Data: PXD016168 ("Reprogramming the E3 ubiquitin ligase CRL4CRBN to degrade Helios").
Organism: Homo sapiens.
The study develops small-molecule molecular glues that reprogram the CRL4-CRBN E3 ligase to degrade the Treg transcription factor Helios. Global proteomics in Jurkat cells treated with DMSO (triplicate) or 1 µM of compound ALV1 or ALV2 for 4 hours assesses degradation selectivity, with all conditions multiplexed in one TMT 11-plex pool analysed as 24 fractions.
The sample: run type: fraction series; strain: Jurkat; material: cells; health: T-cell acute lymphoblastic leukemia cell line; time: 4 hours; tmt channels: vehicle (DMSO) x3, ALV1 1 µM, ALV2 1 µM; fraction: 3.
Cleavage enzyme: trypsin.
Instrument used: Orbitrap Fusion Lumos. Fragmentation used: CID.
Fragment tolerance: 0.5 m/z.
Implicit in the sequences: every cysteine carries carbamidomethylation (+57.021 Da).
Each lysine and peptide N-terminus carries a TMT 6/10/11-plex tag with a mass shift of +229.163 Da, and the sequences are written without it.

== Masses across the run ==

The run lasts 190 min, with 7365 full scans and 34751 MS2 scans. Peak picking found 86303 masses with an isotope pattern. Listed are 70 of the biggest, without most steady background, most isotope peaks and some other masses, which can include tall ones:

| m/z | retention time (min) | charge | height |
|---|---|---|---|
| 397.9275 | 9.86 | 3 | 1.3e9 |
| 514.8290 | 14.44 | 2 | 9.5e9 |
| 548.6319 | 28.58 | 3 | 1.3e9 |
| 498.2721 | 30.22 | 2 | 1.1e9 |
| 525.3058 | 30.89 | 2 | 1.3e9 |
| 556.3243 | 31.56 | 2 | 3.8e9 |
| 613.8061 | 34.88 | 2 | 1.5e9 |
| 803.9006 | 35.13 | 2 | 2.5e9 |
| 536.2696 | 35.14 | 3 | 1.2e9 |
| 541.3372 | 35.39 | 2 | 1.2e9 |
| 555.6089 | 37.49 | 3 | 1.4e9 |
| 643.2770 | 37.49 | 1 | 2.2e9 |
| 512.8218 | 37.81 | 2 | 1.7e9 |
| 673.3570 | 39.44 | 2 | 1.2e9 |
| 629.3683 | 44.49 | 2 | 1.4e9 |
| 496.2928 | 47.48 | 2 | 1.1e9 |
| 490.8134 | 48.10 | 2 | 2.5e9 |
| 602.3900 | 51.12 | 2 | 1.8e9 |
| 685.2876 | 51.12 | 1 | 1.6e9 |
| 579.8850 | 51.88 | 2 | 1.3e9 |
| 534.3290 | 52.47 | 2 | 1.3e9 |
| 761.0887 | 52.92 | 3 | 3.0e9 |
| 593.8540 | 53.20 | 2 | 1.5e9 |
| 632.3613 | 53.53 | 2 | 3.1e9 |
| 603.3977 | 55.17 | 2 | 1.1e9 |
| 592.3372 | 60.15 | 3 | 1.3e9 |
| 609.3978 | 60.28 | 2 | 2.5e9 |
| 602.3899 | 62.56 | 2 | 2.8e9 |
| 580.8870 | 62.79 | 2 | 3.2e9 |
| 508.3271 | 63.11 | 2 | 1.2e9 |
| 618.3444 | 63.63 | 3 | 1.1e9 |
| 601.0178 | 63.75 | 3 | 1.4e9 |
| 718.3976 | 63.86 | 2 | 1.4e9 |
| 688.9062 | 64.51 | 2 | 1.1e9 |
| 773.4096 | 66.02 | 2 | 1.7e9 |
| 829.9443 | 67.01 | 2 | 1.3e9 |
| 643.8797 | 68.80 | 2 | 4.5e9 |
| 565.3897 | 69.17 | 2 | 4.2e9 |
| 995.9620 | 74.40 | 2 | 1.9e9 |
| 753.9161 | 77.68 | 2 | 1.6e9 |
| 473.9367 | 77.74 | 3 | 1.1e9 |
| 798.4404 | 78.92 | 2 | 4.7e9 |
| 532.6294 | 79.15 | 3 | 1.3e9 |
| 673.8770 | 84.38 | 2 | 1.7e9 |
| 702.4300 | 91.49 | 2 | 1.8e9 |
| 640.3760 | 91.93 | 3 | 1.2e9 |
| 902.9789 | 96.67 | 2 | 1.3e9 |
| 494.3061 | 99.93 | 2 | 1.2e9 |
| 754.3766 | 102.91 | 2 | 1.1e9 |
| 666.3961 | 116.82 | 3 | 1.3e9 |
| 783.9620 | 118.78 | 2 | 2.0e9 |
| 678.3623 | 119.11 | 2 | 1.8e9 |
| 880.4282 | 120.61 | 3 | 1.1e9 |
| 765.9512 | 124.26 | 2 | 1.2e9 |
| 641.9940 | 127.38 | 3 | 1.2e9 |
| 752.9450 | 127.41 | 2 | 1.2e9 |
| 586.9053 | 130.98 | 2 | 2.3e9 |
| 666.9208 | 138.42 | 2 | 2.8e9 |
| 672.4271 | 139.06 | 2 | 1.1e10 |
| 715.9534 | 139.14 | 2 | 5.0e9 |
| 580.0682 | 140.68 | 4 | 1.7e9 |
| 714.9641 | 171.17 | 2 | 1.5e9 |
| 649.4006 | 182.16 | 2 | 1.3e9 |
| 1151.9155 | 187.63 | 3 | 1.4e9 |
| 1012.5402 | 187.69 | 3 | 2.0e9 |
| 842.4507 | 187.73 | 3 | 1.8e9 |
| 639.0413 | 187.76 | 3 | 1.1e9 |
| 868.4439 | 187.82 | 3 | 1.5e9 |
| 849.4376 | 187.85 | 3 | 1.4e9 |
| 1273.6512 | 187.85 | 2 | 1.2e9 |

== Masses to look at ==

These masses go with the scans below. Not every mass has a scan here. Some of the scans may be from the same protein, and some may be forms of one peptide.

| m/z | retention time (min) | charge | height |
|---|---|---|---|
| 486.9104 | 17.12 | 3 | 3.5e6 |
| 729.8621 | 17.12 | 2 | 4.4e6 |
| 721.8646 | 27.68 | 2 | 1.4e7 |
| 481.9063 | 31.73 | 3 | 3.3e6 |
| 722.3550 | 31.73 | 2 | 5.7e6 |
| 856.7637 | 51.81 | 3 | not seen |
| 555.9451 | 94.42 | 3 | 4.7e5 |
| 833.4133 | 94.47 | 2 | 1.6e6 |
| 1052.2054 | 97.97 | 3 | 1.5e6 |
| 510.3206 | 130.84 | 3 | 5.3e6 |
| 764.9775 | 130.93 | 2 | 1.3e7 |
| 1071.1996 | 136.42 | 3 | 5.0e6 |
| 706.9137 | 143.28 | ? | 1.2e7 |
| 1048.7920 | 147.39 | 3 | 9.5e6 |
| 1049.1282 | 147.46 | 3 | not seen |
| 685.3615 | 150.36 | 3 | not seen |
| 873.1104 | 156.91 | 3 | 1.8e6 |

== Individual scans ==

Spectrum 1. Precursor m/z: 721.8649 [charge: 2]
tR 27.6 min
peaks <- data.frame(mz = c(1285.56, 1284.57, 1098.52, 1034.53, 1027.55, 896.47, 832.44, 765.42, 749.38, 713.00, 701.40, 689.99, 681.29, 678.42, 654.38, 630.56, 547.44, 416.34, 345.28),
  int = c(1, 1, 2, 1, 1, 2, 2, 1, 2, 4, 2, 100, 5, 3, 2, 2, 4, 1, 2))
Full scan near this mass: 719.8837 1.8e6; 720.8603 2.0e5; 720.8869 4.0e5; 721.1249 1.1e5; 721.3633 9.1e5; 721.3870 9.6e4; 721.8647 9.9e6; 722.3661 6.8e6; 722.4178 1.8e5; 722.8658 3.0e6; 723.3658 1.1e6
Sequence: DAMMAM[Oxidation]NGK (0.35); alternatively DAMM[Oxidation]AMNGK (0.30); alternatively DAM[Oxidation]MAMNGK (0.25)
Source protein: Cold-inducible RNA-binding protein (CIRBP, Q14011)
Assignments for the first candidate: 345.28 b(1); 678.42 b(4); 749.38 b(5); 713.00 precursor-H2O^2

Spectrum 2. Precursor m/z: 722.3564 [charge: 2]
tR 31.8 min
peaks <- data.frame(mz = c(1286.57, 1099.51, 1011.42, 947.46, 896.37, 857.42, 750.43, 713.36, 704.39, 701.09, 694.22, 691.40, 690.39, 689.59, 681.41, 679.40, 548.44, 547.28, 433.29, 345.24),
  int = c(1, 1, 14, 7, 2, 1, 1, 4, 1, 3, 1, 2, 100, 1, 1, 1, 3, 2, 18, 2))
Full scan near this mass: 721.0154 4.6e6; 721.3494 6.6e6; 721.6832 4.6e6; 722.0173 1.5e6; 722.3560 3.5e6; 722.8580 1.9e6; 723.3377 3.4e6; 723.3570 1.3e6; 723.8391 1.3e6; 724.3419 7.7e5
Sequence: DAMM[Oxidation]AMN[Deamidated]GK (0.95); alternatively DAM[Oxidation]MAMN[Deamidated]GK (0.05)
Source protein: Cold-inducible RNA-binding protein (CIRBP, Q14011)
Assignments for the first candidate: 433.29 y(2); 548.44 y(3); 345.24 b(1); 547.28 b(3); 896.37 b(6); 1011.42 b(7); 713.36 precursor-H2O^2

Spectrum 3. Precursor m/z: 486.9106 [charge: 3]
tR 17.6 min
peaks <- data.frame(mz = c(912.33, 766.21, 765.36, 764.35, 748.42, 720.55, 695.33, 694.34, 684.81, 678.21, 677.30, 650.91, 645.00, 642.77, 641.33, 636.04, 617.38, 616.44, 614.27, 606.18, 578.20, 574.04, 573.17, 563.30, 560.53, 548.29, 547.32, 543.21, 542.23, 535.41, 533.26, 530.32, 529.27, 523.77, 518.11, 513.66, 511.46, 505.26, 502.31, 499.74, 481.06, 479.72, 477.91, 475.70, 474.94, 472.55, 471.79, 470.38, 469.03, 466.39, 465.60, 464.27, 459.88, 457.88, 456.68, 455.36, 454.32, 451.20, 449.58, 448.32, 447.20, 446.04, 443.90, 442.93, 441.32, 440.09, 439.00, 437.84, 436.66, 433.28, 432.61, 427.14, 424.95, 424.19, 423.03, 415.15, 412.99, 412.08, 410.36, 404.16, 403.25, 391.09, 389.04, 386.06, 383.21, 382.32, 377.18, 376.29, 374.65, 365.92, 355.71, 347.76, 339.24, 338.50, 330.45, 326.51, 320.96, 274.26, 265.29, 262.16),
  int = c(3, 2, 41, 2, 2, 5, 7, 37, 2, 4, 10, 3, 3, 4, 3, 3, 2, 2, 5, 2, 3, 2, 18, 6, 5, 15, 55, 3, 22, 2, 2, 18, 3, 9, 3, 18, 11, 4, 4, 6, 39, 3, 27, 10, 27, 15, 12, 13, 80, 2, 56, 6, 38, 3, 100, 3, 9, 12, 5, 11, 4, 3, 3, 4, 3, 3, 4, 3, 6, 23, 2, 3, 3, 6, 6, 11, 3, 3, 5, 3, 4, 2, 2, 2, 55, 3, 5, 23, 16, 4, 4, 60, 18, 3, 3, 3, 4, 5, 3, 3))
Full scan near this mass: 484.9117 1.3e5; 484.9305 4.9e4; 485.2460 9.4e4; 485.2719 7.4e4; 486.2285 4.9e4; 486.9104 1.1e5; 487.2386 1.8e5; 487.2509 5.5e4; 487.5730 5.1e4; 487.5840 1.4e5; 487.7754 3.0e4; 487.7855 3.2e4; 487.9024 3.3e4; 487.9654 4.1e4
Sequence: DAM[Oxidation]MAM[Oxidation]NGK (0.95)
Source protein: Cold-inducible RNA-binding protein (CIRBP, Q14011)
Assignments: 376.29 y(1); 433.28 y(2); 547.32 y(3); 563.30 b(3); 912.33 b(6); 456.68 b(6)^2; 513.66 b(7)^2; 542.23 b(8)^2; 530.32 y(3)-NH3; 677.30 y(4)-NH3; 347.76 b(4)^2 or y(4)^2; 383.21 y(5)^2 or b(5)^2; 694.34 y(4) or b(4); 765.36 y(5) or b(5); 481.06 precursor-H2O^3; 377.18 y(1) iso1; 548.29 y(3) iso1; 678.21 y(4)-NH3 iso1

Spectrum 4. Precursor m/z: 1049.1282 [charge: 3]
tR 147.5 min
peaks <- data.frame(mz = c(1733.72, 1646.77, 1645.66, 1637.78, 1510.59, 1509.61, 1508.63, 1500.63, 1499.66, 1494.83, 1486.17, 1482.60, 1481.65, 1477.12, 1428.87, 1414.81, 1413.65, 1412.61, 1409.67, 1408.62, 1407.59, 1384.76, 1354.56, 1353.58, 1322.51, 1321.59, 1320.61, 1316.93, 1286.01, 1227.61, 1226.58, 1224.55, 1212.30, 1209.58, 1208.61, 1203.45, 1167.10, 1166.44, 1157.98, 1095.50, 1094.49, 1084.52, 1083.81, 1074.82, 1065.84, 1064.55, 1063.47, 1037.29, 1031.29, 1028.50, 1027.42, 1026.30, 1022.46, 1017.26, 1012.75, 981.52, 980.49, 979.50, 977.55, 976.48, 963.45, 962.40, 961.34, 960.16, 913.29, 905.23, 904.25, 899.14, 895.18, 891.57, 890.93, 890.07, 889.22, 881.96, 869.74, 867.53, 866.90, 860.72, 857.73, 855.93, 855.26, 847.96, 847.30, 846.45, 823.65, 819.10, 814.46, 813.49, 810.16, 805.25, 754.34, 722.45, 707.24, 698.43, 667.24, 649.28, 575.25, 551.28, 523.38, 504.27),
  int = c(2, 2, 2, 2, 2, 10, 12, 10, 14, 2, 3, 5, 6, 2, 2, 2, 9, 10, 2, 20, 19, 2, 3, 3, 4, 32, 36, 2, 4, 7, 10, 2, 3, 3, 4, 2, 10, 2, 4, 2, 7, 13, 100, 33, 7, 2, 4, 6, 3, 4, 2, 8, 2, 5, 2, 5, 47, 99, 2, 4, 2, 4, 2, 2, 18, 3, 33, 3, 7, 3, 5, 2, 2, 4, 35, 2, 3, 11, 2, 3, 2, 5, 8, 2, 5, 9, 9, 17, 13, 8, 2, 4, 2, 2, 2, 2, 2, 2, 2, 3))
Sequence: SFSFDYSYWSHTSPEDPCFASQNR via the M+1 peak (0.99)
Source protein: Kinesin-like protein KIF1B (KIF1B, O60333)
Assignments: 504.27 y(4); 575.25 y(5); 722.45 y(6); 979.50 y(8); 1094.49 y(9); 1320.61 y(11); 1407.59 y(12); 1508.63 y(13); 1645.66 y(14); 866.90 y(15)^2; 960.16 y(16)^2; 1166.44 y(19)^2; 551.28 b(3); 698.43 b(4); 813.49 b(5); 976.48 b(6); 1063.47 b(7); 1226.58 b(8); 1412.61 b(9); 1499.66 b(10); 819.10 b(11)^2; 869.74 b(12)^2; 913.29 b(13)^2; 1026.30 b(15)^2; 1083.81 b(16)^2; 962.40 y(8)-NH3; 1208.61 b(8)-H2O; 1481.65 b(10)-H2O; 904.25 b(13)-H2O^2; 1074.82 b(16)-H2O^2; 814.46 b(5) iso1; 963.45 y(8)-NH3 iso1; 977.55 b(6) iso1; 980.49 y(8) iso1; 1064.55 b(7) iso1; 1095.50 y(9) iso1; 1209.58 b(8)-H2O iso1; 1227.61 b(8) iso1; 1321.59 y(11) iso1; 1408.62 y(12) iso1; 1413.65 b(9) iso1; 1482.60 b(10)-H2O iso1; 1500.63 b(10) iso1; 1509.61 y(13) iso1; 1646.77 y(14) iso1

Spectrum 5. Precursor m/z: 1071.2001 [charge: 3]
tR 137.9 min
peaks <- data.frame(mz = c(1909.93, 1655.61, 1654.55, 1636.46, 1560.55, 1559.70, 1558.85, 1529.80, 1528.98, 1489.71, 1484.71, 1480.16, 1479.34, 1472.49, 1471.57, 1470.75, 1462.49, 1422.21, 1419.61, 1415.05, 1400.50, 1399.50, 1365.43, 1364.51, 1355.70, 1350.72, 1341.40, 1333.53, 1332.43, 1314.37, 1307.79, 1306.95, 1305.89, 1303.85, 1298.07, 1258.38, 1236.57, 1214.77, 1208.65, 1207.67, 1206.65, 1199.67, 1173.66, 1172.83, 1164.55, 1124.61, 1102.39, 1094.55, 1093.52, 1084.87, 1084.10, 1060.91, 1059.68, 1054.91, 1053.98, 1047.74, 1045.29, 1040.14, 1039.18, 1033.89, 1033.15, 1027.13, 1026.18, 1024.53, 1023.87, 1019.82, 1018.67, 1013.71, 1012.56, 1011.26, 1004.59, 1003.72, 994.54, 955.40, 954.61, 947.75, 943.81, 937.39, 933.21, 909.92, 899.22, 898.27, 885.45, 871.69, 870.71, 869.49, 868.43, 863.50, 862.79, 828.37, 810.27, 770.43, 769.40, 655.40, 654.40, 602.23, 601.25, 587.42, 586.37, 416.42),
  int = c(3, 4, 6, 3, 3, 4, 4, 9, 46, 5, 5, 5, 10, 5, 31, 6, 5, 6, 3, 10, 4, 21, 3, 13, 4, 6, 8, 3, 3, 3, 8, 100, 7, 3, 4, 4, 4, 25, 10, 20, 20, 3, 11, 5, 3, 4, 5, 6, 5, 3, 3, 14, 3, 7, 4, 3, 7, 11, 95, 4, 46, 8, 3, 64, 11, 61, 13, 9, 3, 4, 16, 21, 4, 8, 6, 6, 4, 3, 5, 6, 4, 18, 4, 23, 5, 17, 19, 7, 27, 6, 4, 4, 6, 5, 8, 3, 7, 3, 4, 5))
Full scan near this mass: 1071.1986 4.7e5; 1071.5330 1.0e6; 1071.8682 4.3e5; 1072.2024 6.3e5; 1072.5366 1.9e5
Sequence: WPQGAVPQLPPSAPATSEMTTT[Phospho]PERPR (0.40); alternatively WPQGAVPQLPPSAPATS[Phospho]EMTTTPERPR (0.30); alternatively WPQGAVPQLPPSAPAT[Phospho]SEMTTTPERPR (0.10); alternatively WPQGAVPQLPPSAPATSEMTT[Phospho]TPERPR (0.10)
Source protein: Multifunctional protein CAD (CAD, P27708)
Assignments for the first candidate: 654.40 y(5); 862.79 y(15)^2; 1003.72 y(18)^2; 416.42 b(1); 769.40 b(5); 868.43 b(6); 1093.52 b(8); 1206.65 b(9); 1303.85 b(10); 1558.85 b(13); 1199.67 y(10)-H3PO4; 954.61 y(18)-H3PO4^2; 1341.40 y(25)-H2O^2; 1013.71 b(18)-H2O^2; 1559.70 b(13) iso1

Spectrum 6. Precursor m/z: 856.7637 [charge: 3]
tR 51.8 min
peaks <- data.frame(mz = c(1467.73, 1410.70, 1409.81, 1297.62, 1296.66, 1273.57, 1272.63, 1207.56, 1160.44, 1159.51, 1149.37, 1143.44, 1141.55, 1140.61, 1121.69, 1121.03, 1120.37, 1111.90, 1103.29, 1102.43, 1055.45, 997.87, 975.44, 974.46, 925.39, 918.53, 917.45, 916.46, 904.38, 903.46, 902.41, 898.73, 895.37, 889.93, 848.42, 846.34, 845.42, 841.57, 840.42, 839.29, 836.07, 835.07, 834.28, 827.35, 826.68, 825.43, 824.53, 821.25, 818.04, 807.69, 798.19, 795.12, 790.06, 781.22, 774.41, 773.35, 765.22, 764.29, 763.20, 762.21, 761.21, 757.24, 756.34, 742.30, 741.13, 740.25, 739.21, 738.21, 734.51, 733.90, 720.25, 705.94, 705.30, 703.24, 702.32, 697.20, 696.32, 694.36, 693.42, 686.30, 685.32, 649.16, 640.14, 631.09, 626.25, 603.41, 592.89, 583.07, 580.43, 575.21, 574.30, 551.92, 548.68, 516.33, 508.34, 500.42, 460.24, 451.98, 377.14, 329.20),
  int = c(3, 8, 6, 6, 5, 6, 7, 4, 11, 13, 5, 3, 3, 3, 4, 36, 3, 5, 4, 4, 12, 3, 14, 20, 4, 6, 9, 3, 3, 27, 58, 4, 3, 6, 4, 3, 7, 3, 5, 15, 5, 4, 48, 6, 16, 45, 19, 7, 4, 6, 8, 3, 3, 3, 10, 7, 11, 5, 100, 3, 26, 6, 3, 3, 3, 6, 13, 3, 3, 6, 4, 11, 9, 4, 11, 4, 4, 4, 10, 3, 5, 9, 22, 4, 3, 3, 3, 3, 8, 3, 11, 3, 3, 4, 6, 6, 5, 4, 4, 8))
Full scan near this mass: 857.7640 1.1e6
Sequence: SQASGNQPPSILGQGGSAQNMGPR (0.99)
Source protein: Nuclear receptor coactivator 5 (NCOA5, Q9HCD5)
Assignments: 329.20 y(3); 460.24 y(4); 574.30 y(5); 702.32 y(6); 773.35 y(7); 917.45 y(9); 974.46 y(10); 1102.43 y(11); 1159.51 y(12); 580.43 y(12)^2; 1272.63 y(13); 693.42 y(14)^2; 834.28 y(17)^2; 516.33 b(3); 603.41 b(4); 774.41 b(6); 902.41 b(7); 1296.66 b(11); 1409.81 b(12); 705.30 b(12)^2; 733.90 b(13)^2; 798.19 b(14)^2; 1055.45 b(20)^2; 1121.03 b(21)^2; 575.21 y(5) iso1; 703.24 y(6) iso1; 903.46 b(7) iso1; 918.53 y(9) iso1; 975.44 y(10) iso1; 1160.44 y(12) iso1; 1273.57 y(13) iso1

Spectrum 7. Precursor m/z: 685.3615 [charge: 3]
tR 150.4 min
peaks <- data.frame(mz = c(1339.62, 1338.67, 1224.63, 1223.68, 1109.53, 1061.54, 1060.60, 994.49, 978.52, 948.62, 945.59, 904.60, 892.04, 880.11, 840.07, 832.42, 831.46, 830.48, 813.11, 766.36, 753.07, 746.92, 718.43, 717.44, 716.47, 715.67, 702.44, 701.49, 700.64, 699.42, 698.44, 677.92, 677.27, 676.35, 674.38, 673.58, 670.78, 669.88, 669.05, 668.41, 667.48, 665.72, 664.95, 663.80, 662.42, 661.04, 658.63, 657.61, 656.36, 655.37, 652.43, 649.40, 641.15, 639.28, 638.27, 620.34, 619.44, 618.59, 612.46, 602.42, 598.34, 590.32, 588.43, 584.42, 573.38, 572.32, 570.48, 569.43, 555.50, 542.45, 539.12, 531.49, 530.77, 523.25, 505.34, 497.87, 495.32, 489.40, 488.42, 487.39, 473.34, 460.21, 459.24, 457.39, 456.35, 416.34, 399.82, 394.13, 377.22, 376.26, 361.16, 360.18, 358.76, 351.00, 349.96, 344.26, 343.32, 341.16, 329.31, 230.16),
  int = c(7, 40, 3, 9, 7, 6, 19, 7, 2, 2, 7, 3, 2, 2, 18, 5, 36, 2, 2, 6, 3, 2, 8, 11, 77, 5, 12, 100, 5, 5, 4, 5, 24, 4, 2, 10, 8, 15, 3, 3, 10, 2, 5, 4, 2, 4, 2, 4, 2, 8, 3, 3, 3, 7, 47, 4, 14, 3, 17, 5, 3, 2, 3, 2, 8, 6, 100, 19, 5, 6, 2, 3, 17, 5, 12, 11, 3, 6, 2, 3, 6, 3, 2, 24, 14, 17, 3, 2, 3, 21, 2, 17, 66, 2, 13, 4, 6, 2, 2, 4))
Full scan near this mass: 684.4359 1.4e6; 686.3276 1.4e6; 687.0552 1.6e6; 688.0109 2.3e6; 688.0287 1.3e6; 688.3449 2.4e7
Sequence: VMLQPFDYDPNEK (0.99)
Source protein: Vesicle-associated membrane protein-associated protein A (VAPA, Q9P0L0) (or a close relative)
Assignments: 376.26 y(1); 505.34 y(2); 619.44 y(3); 716.47 y(4); 358.76 y(4)^2; 831.46 y(5); 416.34 y(5)^2; 994.49 y(6); 497.87 y(6)^2; 1109.53 y(7); 677.27 y(9)^2; 329.31 b(1); 460.21 b(2); 573.38 b(3); 701.49 b(4); 945.59 b(6); 473.34 b(6)^2; 1060.60 b(7); 530.77 b(7)^2; 1223.68 b(8); 612.46 b(8)^2; 1338.67 b(9); 669.88 b(9)^2; 840.07 b(12)^2; 487.39 y(2)-H2O; 698.44 y(4)-H2O; 699.42 y(4)-NH3; 377.22 y(1) iso1; 620.34 y(3) iso1; 702.44 b(4) iso1; 717.44 y(4) iso1; 832.42 y(5) iso1; 1061.54 b(7) iso1; 1224.63 b(8) iso1; 1339.62 b(9) iso1

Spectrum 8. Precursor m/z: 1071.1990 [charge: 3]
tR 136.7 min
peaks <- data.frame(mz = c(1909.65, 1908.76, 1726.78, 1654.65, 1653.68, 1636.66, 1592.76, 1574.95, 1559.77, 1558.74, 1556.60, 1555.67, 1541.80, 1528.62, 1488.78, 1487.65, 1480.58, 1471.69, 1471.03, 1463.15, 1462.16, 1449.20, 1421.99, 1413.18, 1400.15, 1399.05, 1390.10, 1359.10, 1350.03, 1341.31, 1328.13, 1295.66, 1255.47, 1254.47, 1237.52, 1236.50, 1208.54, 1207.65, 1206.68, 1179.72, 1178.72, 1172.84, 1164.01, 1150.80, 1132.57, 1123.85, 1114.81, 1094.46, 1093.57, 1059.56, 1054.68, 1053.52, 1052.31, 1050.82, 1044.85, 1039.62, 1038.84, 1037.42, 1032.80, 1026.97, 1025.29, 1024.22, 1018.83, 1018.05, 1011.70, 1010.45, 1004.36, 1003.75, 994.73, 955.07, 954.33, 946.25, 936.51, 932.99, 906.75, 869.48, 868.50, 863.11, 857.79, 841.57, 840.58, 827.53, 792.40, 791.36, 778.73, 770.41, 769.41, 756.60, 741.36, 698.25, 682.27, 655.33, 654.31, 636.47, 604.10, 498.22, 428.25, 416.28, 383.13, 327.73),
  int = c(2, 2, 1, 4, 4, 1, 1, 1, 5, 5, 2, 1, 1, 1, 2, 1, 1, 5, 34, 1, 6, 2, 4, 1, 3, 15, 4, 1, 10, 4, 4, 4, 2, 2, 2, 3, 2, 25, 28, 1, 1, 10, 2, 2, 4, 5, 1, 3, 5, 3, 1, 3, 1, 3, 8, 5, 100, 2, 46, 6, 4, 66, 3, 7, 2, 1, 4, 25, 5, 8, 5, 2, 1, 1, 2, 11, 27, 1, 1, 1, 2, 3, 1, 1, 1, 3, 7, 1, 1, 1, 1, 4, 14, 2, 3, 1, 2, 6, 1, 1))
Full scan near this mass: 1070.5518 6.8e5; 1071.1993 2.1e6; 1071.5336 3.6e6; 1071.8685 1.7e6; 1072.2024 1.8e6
Sequence: WPQGAVPQLPPSAPATSEMTTT[Phospho]PERPR (0.70); alternatively WPQGAVPQLPPSAPATS[Phospho]EMTTTPERPR (0.10); alternatively WPQGAVPQLPPSAPATSEMTT[Phospho]TPERPR (0.10); alternatively WPQGAVPQLPPSAPATSEMT[Phospho]TTPERPR (0.10)
Source protein: Multifunctional protein CAD (CAD, P27708)
Assignments for the first candidate: 654.31 y(5); 1653.68 y(14); 827.53 y(14)^2; 1908.76 y(17); 1003.75 y(18)^2; 1172.84 y(21)^2; 1399.05 y(26)^2; 416.28 b(1); 769.41 b(5); 868.50 b(6); 1093.57 b(8); 1206.68 b(9); 1558.74 b(13); 1328.13 b(23)^2; 1471.03 b(25)^2; 1341.31 y(25)-H2O^2; 1421.99 b(25)-H3PO4^2; 1350.03 y(25)^2 or y(26)-H3PO4^2; 1038.84 precursor-H3PO4^3; 655.33 y(5) iso1; 770.41 b(5) iso1; 869.48 b(6) iso1; 1094.46 b(8) iso1; 1207.65 b(9) iso1; 1559.77 b(13) iso1; 1654.65 y(14) iso1; 1909.65 y(17) iso1

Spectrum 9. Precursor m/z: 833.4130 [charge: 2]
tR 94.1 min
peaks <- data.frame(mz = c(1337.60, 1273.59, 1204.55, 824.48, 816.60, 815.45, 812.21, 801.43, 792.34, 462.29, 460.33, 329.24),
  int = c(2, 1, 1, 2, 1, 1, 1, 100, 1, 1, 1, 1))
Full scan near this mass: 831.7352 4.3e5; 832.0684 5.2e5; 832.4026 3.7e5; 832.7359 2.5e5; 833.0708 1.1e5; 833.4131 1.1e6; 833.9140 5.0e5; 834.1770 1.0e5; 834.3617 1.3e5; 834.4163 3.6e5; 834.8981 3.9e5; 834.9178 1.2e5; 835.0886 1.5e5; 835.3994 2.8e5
Sequence: VMASM[Oxidation]FYEVSTR (0.85); alternatively VM[Oxidation]ASMFYEVSTR (0.05)
Source protein: Multifunctional protein CAD (CAD, P27708)
Assignments for the first candidate: 462.29 y(4); 1337.60 y(11); 329.24 b(1); 460.33 b(2); 1204.55 b(8); 824.48 precursor-H2O^2

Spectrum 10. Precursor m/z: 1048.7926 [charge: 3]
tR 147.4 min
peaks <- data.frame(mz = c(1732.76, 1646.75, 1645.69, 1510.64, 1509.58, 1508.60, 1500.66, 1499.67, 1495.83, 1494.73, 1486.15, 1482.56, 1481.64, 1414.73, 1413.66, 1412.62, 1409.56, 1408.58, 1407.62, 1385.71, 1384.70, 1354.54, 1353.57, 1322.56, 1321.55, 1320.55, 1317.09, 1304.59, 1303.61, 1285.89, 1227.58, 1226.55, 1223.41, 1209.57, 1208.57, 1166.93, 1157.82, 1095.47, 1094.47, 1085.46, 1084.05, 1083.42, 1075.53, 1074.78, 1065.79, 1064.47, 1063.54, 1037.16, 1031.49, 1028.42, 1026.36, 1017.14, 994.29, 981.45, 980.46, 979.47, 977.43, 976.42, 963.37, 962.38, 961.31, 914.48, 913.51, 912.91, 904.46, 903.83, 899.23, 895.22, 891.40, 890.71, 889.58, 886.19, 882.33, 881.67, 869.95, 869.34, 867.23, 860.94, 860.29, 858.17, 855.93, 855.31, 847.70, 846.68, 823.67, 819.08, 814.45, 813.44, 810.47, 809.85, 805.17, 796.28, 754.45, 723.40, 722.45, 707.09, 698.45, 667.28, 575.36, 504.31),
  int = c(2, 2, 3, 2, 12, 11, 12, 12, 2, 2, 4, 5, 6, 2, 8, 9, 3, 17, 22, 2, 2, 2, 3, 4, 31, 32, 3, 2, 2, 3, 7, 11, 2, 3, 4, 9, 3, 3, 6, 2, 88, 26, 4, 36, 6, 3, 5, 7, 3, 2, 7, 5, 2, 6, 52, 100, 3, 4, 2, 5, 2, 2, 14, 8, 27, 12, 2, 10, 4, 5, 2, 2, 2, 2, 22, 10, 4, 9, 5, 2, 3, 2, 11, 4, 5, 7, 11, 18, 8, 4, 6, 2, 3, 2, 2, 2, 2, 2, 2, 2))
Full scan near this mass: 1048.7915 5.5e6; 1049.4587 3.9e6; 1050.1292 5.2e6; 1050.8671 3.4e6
Sequence: SFSFDYSYWSHTSPEDPCFASQNR (0.99)
Source protein: Kinesin-like protein KIF1B (KIF1B, O60333)
Assignments: 504.31 y(4); 575.36 y(5); 722.45 y(6); 882.33 y(7); 979.47 y(8); 1094.47 y(9); 1320.55 y(11); 1407.62 y(12); 1508.60 y(13); 1645.69 y(14); 1732.76 y(15); 1166.93 y(19)^2; 698.45 b(4); 813.44 b(5); 976.42 b(6); 1063.54 b(7); 1226.55 b(8); 1412.62 b(9); 1499.67 b(10); 869.34 b(12)^2; 912.91 b(13)^2; 1083.42 b(16)^2; 962.38 y(8)-NH3; 1208.57 b(8)-H2O; 1481.64 b(10)-H2O; 903.83 b(13)-H2O^2; 1074.78 b(16)-H2O^2; 814.45 b(5) iso1; 963.37 y(8)-NH3 iso1; 977.43 b(6) iso1; 980.46 y(8) iso1; 1064.47 b(7) iso1; 1095.47 y(9) iso1; 1209.57 b(8)-H2O iso1; 1227.58 b(8) iso1; 1321.55 y(11) iso1; 1408.58 y(12) iso1; 1413.66 b(9) iso1; 1482.56 b(10)-H2O iso1; 1500.66 b(10) iso1; 1509.58 y(13) iso1; 1646.75 y(14) iso1

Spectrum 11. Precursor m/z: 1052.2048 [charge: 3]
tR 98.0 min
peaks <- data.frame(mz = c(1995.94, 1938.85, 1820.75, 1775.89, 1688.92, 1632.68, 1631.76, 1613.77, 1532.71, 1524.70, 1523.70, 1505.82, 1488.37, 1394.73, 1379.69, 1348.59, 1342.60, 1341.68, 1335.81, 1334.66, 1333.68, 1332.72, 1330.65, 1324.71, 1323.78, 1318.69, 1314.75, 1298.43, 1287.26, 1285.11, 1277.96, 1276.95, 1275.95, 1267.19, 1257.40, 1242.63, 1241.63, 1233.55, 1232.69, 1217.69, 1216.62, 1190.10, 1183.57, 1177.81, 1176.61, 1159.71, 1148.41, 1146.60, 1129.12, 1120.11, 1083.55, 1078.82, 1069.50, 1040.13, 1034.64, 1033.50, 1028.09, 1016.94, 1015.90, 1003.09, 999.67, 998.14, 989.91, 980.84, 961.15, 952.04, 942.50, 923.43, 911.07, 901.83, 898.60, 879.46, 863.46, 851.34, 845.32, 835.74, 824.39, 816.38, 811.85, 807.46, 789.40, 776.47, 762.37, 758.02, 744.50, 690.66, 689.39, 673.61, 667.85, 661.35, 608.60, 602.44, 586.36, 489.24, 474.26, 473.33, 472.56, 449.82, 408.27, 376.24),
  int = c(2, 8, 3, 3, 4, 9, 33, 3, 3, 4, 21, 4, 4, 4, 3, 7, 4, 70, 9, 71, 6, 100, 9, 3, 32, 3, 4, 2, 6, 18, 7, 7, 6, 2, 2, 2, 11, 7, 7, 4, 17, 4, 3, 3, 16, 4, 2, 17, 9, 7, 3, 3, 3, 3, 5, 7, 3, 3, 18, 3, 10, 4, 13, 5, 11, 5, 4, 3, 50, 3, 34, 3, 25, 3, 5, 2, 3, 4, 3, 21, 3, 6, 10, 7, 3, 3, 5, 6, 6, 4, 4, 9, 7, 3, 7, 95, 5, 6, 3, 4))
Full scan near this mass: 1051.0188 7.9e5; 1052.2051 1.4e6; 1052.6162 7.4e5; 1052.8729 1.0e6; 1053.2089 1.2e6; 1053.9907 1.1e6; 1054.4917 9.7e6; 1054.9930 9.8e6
Sequence: TASISSSPSEGTPTVGSYGCTPQSLPK (0.99)
Source protein: La-related protein 1 (LARP1, Q6PKG0)
Assignments: 376.24 y(1); 473.33 y(2); 586.36 y(3); 898.60 y(6); 449.82 y(6)^2; 999.67 y(7); 1159.71 y(8); 1216.62 y(9); 1379.69 y(10); 1523.70 y(12); 762.37 y(12)^2; 811.85 y(13)^2; 911.07 y(15)^2; 989.91 y(17)^2; 1146.60 y(20)^2; 1190.10 y(21)^2; 489.24 b(3); 602.44 b(4); 689.39 b(5); 776.47 b(6); 863.46 b(7); 1176.61 b(10); 1334.66 b(12); 1532.71 b(14); 1631.76 b(15); 816.38 b(15)^2; 1688.92 b(16); 1775.89 b(17); 1995.94 b(19); 1129.12 b(21)^2; 1241.63 b(23)^2; 1285.11 b(24)^2; 1341.68 b(25)^2; 1505.82 y(12)-H2O; 942.50 b(8)-H2O; 807.46 b(15)-H2O^2; 879.46 b(17)-H2O^2; 961.15 b(18)-H2O^2; 1069.50 b(20)-H2O^2; 1332.72 b(25)-H2O^2; 474.26 y(2) iso1; 1177.81 b(10) iso1; 1217.69 y(9) iso1; 1335.81 b(12) iso1; 1524.70 y(12) iso1; 1632.68 b(15) iso1

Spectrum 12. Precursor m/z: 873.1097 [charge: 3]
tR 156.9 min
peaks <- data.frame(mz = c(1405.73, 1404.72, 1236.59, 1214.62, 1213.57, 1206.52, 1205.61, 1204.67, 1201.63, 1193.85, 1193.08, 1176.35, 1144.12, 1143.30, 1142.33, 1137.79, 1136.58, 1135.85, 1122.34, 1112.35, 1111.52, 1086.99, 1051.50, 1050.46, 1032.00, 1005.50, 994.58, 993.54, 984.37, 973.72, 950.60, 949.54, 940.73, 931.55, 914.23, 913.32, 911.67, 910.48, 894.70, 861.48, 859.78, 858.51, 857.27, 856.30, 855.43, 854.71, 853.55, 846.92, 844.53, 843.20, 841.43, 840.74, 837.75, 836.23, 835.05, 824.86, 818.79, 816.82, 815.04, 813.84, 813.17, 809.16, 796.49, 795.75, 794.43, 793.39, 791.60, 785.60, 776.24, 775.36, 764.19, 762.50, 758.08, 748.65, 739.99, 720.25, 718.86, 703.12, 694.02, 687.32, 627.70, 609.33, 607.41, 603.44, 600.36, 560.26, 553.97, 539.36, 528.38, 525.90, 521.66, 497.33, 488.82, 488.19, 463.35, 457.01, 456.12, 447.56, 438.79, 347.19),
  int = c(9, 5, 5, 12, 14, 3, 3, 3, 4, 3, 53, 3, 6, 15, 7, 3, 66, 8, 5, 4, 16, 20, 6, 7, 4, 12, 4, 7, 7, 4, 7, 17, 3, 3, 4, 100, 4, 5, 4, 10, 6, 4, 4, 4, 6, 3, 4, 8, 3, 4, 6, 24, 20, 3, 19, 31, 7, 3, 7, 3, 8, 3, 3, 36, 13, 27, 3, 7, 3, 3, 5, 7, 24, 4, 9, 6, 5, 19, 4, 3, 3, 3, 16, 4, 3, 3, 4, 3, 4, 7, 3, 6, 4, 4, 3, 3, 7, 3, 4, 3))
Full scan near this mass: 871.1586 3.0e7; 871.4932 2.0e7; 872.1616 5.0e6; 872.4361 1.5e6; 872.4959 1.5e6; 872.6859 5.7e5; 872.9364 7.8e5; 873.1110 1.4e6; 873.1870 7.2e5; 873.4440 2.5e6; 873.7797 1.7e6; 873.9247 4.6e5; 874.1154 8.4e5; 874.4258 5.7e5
Sequence: QFCQTVGYPCVVRPSYVLSGA (0.99)
Source protein: Multifunctional protein CAD (CAD, P27708)
Assignments: 347.19 y(4); 609.33 y(6); 949.54 y(9); 1404.72 y(13); 703.12 y(13)^2; 993.54 b(6); 1050.46 b(7); 1213.57 b(8); 607.41 b(8)^2; 835.05 b(12)^2; 1086.99 b(16)^2; 1193.08 b(18)^2; 793.39 y(8) or b(4); 913.32 y(17)^2 or b(13)^2; 950.60 y(9) iso1; 994.58 b(6) iso1; 1051.50 b(7) iso1; 1214.62 b(8) iso1

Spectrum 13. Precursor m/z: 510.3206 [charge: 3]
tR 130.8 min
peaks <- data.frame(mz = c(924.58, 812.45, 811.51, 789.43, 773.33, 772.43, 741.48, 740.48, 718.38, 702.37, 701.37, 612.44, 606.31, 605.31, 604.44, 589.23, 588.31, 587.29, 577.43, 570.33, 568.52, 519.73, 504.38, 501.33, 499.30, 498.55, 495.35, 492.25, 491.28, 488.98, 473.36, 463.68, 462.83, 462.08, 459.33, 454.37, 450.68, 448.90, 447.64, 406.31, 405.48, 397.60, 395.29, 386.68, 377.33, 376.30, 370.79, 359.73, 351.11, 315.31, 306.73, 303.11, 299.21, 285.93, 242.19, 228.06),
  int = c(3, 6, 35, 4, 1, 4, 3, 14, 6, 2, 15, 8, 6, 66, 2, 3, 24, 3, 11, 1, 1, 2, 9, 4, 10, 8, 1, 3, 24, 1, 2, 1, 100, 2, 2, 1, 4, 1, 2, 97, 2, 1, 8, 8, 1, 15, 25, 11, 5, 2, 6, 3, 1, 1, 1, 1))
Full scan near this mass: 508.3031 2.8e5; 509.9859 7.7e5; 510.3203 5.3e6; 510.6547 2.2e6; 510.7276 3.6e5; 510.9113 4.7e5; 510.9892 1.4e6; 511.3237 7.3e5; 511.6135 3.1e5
Sequence: GVLLQALNDK (0.99)
Source protein: Kinesin-like protein KIF1B (KIF1B, O60333)
Assignments: 376.30 y(1); 491.28 y(2); 605.31 y(3); 718.38 y(4); 359.73 y(4)^2; 789.43 y(5); 395.29 y(5)^2; 459.33 y(6)^2; 499.30 b(3); 612.44 b(4); 740.48 b(5); 370.79 b(5)^2; 811.51 b(6); 406.31 b(6)^2; 924.58 b(7); 462.83 b(7)^2; 519.73 b(8)^2; 577.43 b(9)^2; 473.36 y(2)-H2O; 587.29 y(3)-H2O; 588.31 y(3)-NH3; 701.37 y(4)-NH3; 772.43 y(5)-NH3; 504.38 precursor-H2O^3; 377.33 y(1) iso1; 492.25 y(2) iso1; 589.23 y(3)-NH3 iso1; 606.31 y(3) iso1; 702.37 y(4)-NH3 iso1; 741.48 b(5) iso1; 773.33 y(5)-NH3 iso1; 812.45 b(6) iso1

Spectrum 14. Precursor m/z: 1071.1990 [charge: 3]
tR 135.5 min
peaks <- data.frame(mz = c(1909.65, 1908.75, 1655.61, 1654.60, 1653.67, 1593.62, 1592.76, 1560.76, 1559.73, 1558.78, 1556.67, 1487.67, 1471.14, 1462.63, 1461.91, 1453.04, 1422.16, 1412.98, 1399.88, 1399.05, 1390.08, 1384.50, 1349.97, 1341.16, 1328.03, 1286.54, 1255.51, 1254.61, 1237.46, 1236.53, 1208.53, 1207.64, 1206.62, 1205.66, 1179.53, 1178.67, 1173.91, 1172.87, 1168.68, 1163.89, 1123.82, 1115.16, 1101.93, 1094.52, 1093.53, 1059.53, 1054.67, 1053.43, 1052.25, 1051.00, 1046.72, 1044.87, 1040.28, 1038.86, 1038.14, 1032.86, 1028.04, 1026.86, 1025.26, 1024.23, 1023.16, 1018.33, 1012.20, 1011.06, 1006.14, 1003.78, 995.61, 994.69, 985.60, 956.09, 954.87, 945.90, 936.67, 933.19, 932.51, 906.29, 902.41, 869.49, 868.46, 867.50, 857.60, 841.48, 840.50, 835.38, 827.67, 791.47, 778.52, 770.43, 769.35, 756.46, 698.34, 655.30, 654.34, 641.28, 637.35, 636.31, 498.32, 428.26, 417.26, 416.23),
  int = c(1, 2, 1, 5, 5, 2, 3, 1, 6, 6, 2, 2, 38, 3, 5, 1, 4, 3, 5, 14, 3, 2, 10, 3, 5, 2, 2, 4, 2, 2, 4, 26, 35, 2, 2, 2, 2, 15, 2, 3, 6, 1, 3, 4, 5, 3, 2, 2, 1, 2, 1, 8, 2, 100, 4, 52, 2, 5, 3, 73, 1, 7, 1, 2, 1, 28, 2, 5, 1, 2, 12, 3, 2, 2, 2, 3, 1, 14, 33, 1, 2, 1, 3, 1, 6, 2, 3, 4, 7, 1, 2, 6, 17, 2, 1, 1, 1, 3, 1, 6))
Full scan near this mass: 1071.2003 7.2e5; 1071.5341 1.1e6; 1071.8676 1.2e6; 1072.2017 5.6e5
Sequence: WPQGAVPQLPPSAPATSEMTTT[Phospho]PERPR (0.75); alternatively WPQGAVPQLPPSAPATS[Phospho]EMTTTPERPR (0.10); alternatively WPQGAVPQLPPSAPATSEMT[Phospho]TTPERPR (0.05)
Source protein: Multifunctional protein CAD (CAD, P27708)
Assignments for the first candidate: 428.26 y(3); 654.34 y(5); 1556.67 y(13); 1653.67 y(14); 954.87 y(17)^2; 1003.78 y(18)^2; 1399.05 y(26)^2; 416.23 b(1); 769.35 b(5); 868.46 b(6); 1093.53 b(8); 1206.62 b(9); 1558.78 b(13); 1328.03 b(23)^2; 1471.14 b(25)^2; 1286.54 y(11)-H3PO4; 778.52 y(14)-H3PO4^2; 945.90 y(17)-H2O^2; 1341.16 y(25)-H2O^2; 1422.16 b(25)-H3PO4^2; 840.50 a(6); 1178.67 a(9); 1172.87 y(21)^2 or y(22)-H3PO4^2; 1349.97 y(25)^2 or y(26)-H3PO4^2; 1038.86 precursor-H3PO4^3; 417.26 b(1) iso1; 655.30 y(5) iso1; 770.43 b(5) iso1; 869.49 b(6) iso1; 1094.52 b(8) iso1; 1207.64 b(9) iso1; 1559.73 b(13) iso1; 1654.60 y(14) iso1

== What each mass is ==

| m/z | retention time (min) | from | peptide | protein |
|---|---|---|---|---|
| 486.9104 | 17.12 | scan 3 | DAM[Oxidation]MAM[Oxidation]NGK | CIRBP |
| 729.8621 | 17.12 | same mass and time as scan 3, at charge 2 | DAM[Oxidation]MAM[Oxidation]NGK | CIRBP |
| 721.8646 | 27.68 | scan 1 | DAMMAM[Oxidation]NGK (site uncertain) | CIRBP |
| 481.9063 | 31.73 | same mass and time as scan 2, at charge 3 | DAMM[Oxidation]AMN[Deamidated]GK (site uncertain) | CIRBP |
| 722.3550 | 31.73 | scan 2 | DAMM[Oxidation]AMN[Deamidated]GK (site uncertain) | CIRBP |
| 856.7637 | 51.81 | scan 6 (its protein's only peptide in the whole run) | SQASGNQPPSILGQGGSAQNMGPR | NCOA5 (rests on one peptide) |
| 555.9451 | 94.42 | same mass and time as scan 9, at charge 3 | VMASM[Oxidation]FYEVSTR (site uncertain) | CAD |
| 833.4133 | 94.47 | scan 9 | VMASM[Oxidation]FYEVSTR (site uncertain) | CAD |
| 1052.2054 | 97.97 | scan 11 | TASISSSPSEGTPTVGSYGCTPQSLPK | LARP1 |
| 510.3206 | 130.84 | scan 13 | GVLLQALNDK | KIF1B |
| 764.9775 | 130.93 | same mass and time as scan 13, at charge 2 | GVLLQALNDK | KIF1B |
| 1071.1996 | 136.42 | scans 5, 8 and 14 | WPQGAVPQLPPSAPATSEMTTT[Phospho]PERPR (site uncertain) | CAD |
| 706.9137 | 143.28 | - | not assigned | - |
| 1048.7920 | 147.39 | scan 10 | SFSFDYSYWSHTSPEDPCFASQNR | KIF1B |
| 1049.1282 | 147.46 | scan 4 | SFSFDYSYWSHTSPEDPCFASQNR via the M+1 peak | KIF1B |
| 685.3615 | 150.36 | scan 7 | VMLQPFDYDPNEK | VAPA (or a close relative) |
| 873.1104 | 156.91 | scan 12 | QFCQTVGYPCVVRPSYVLSGA | CAD |

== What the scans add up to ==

- Scans 4, 10 and 13: 2 peptides of Kinesin-like protein KIF1B (KIF1B, O60333). These scans cover residues 49-72 and 1776-1785 of its 1816 residues.
- Scans 5, 8, 9, 12 and 14: 3 peptides of Multifunctional protein CAD (CAD, P27708). These scans cover residues 1076-1096, 1812-1838 and 1964-1975 of its 2225 residues.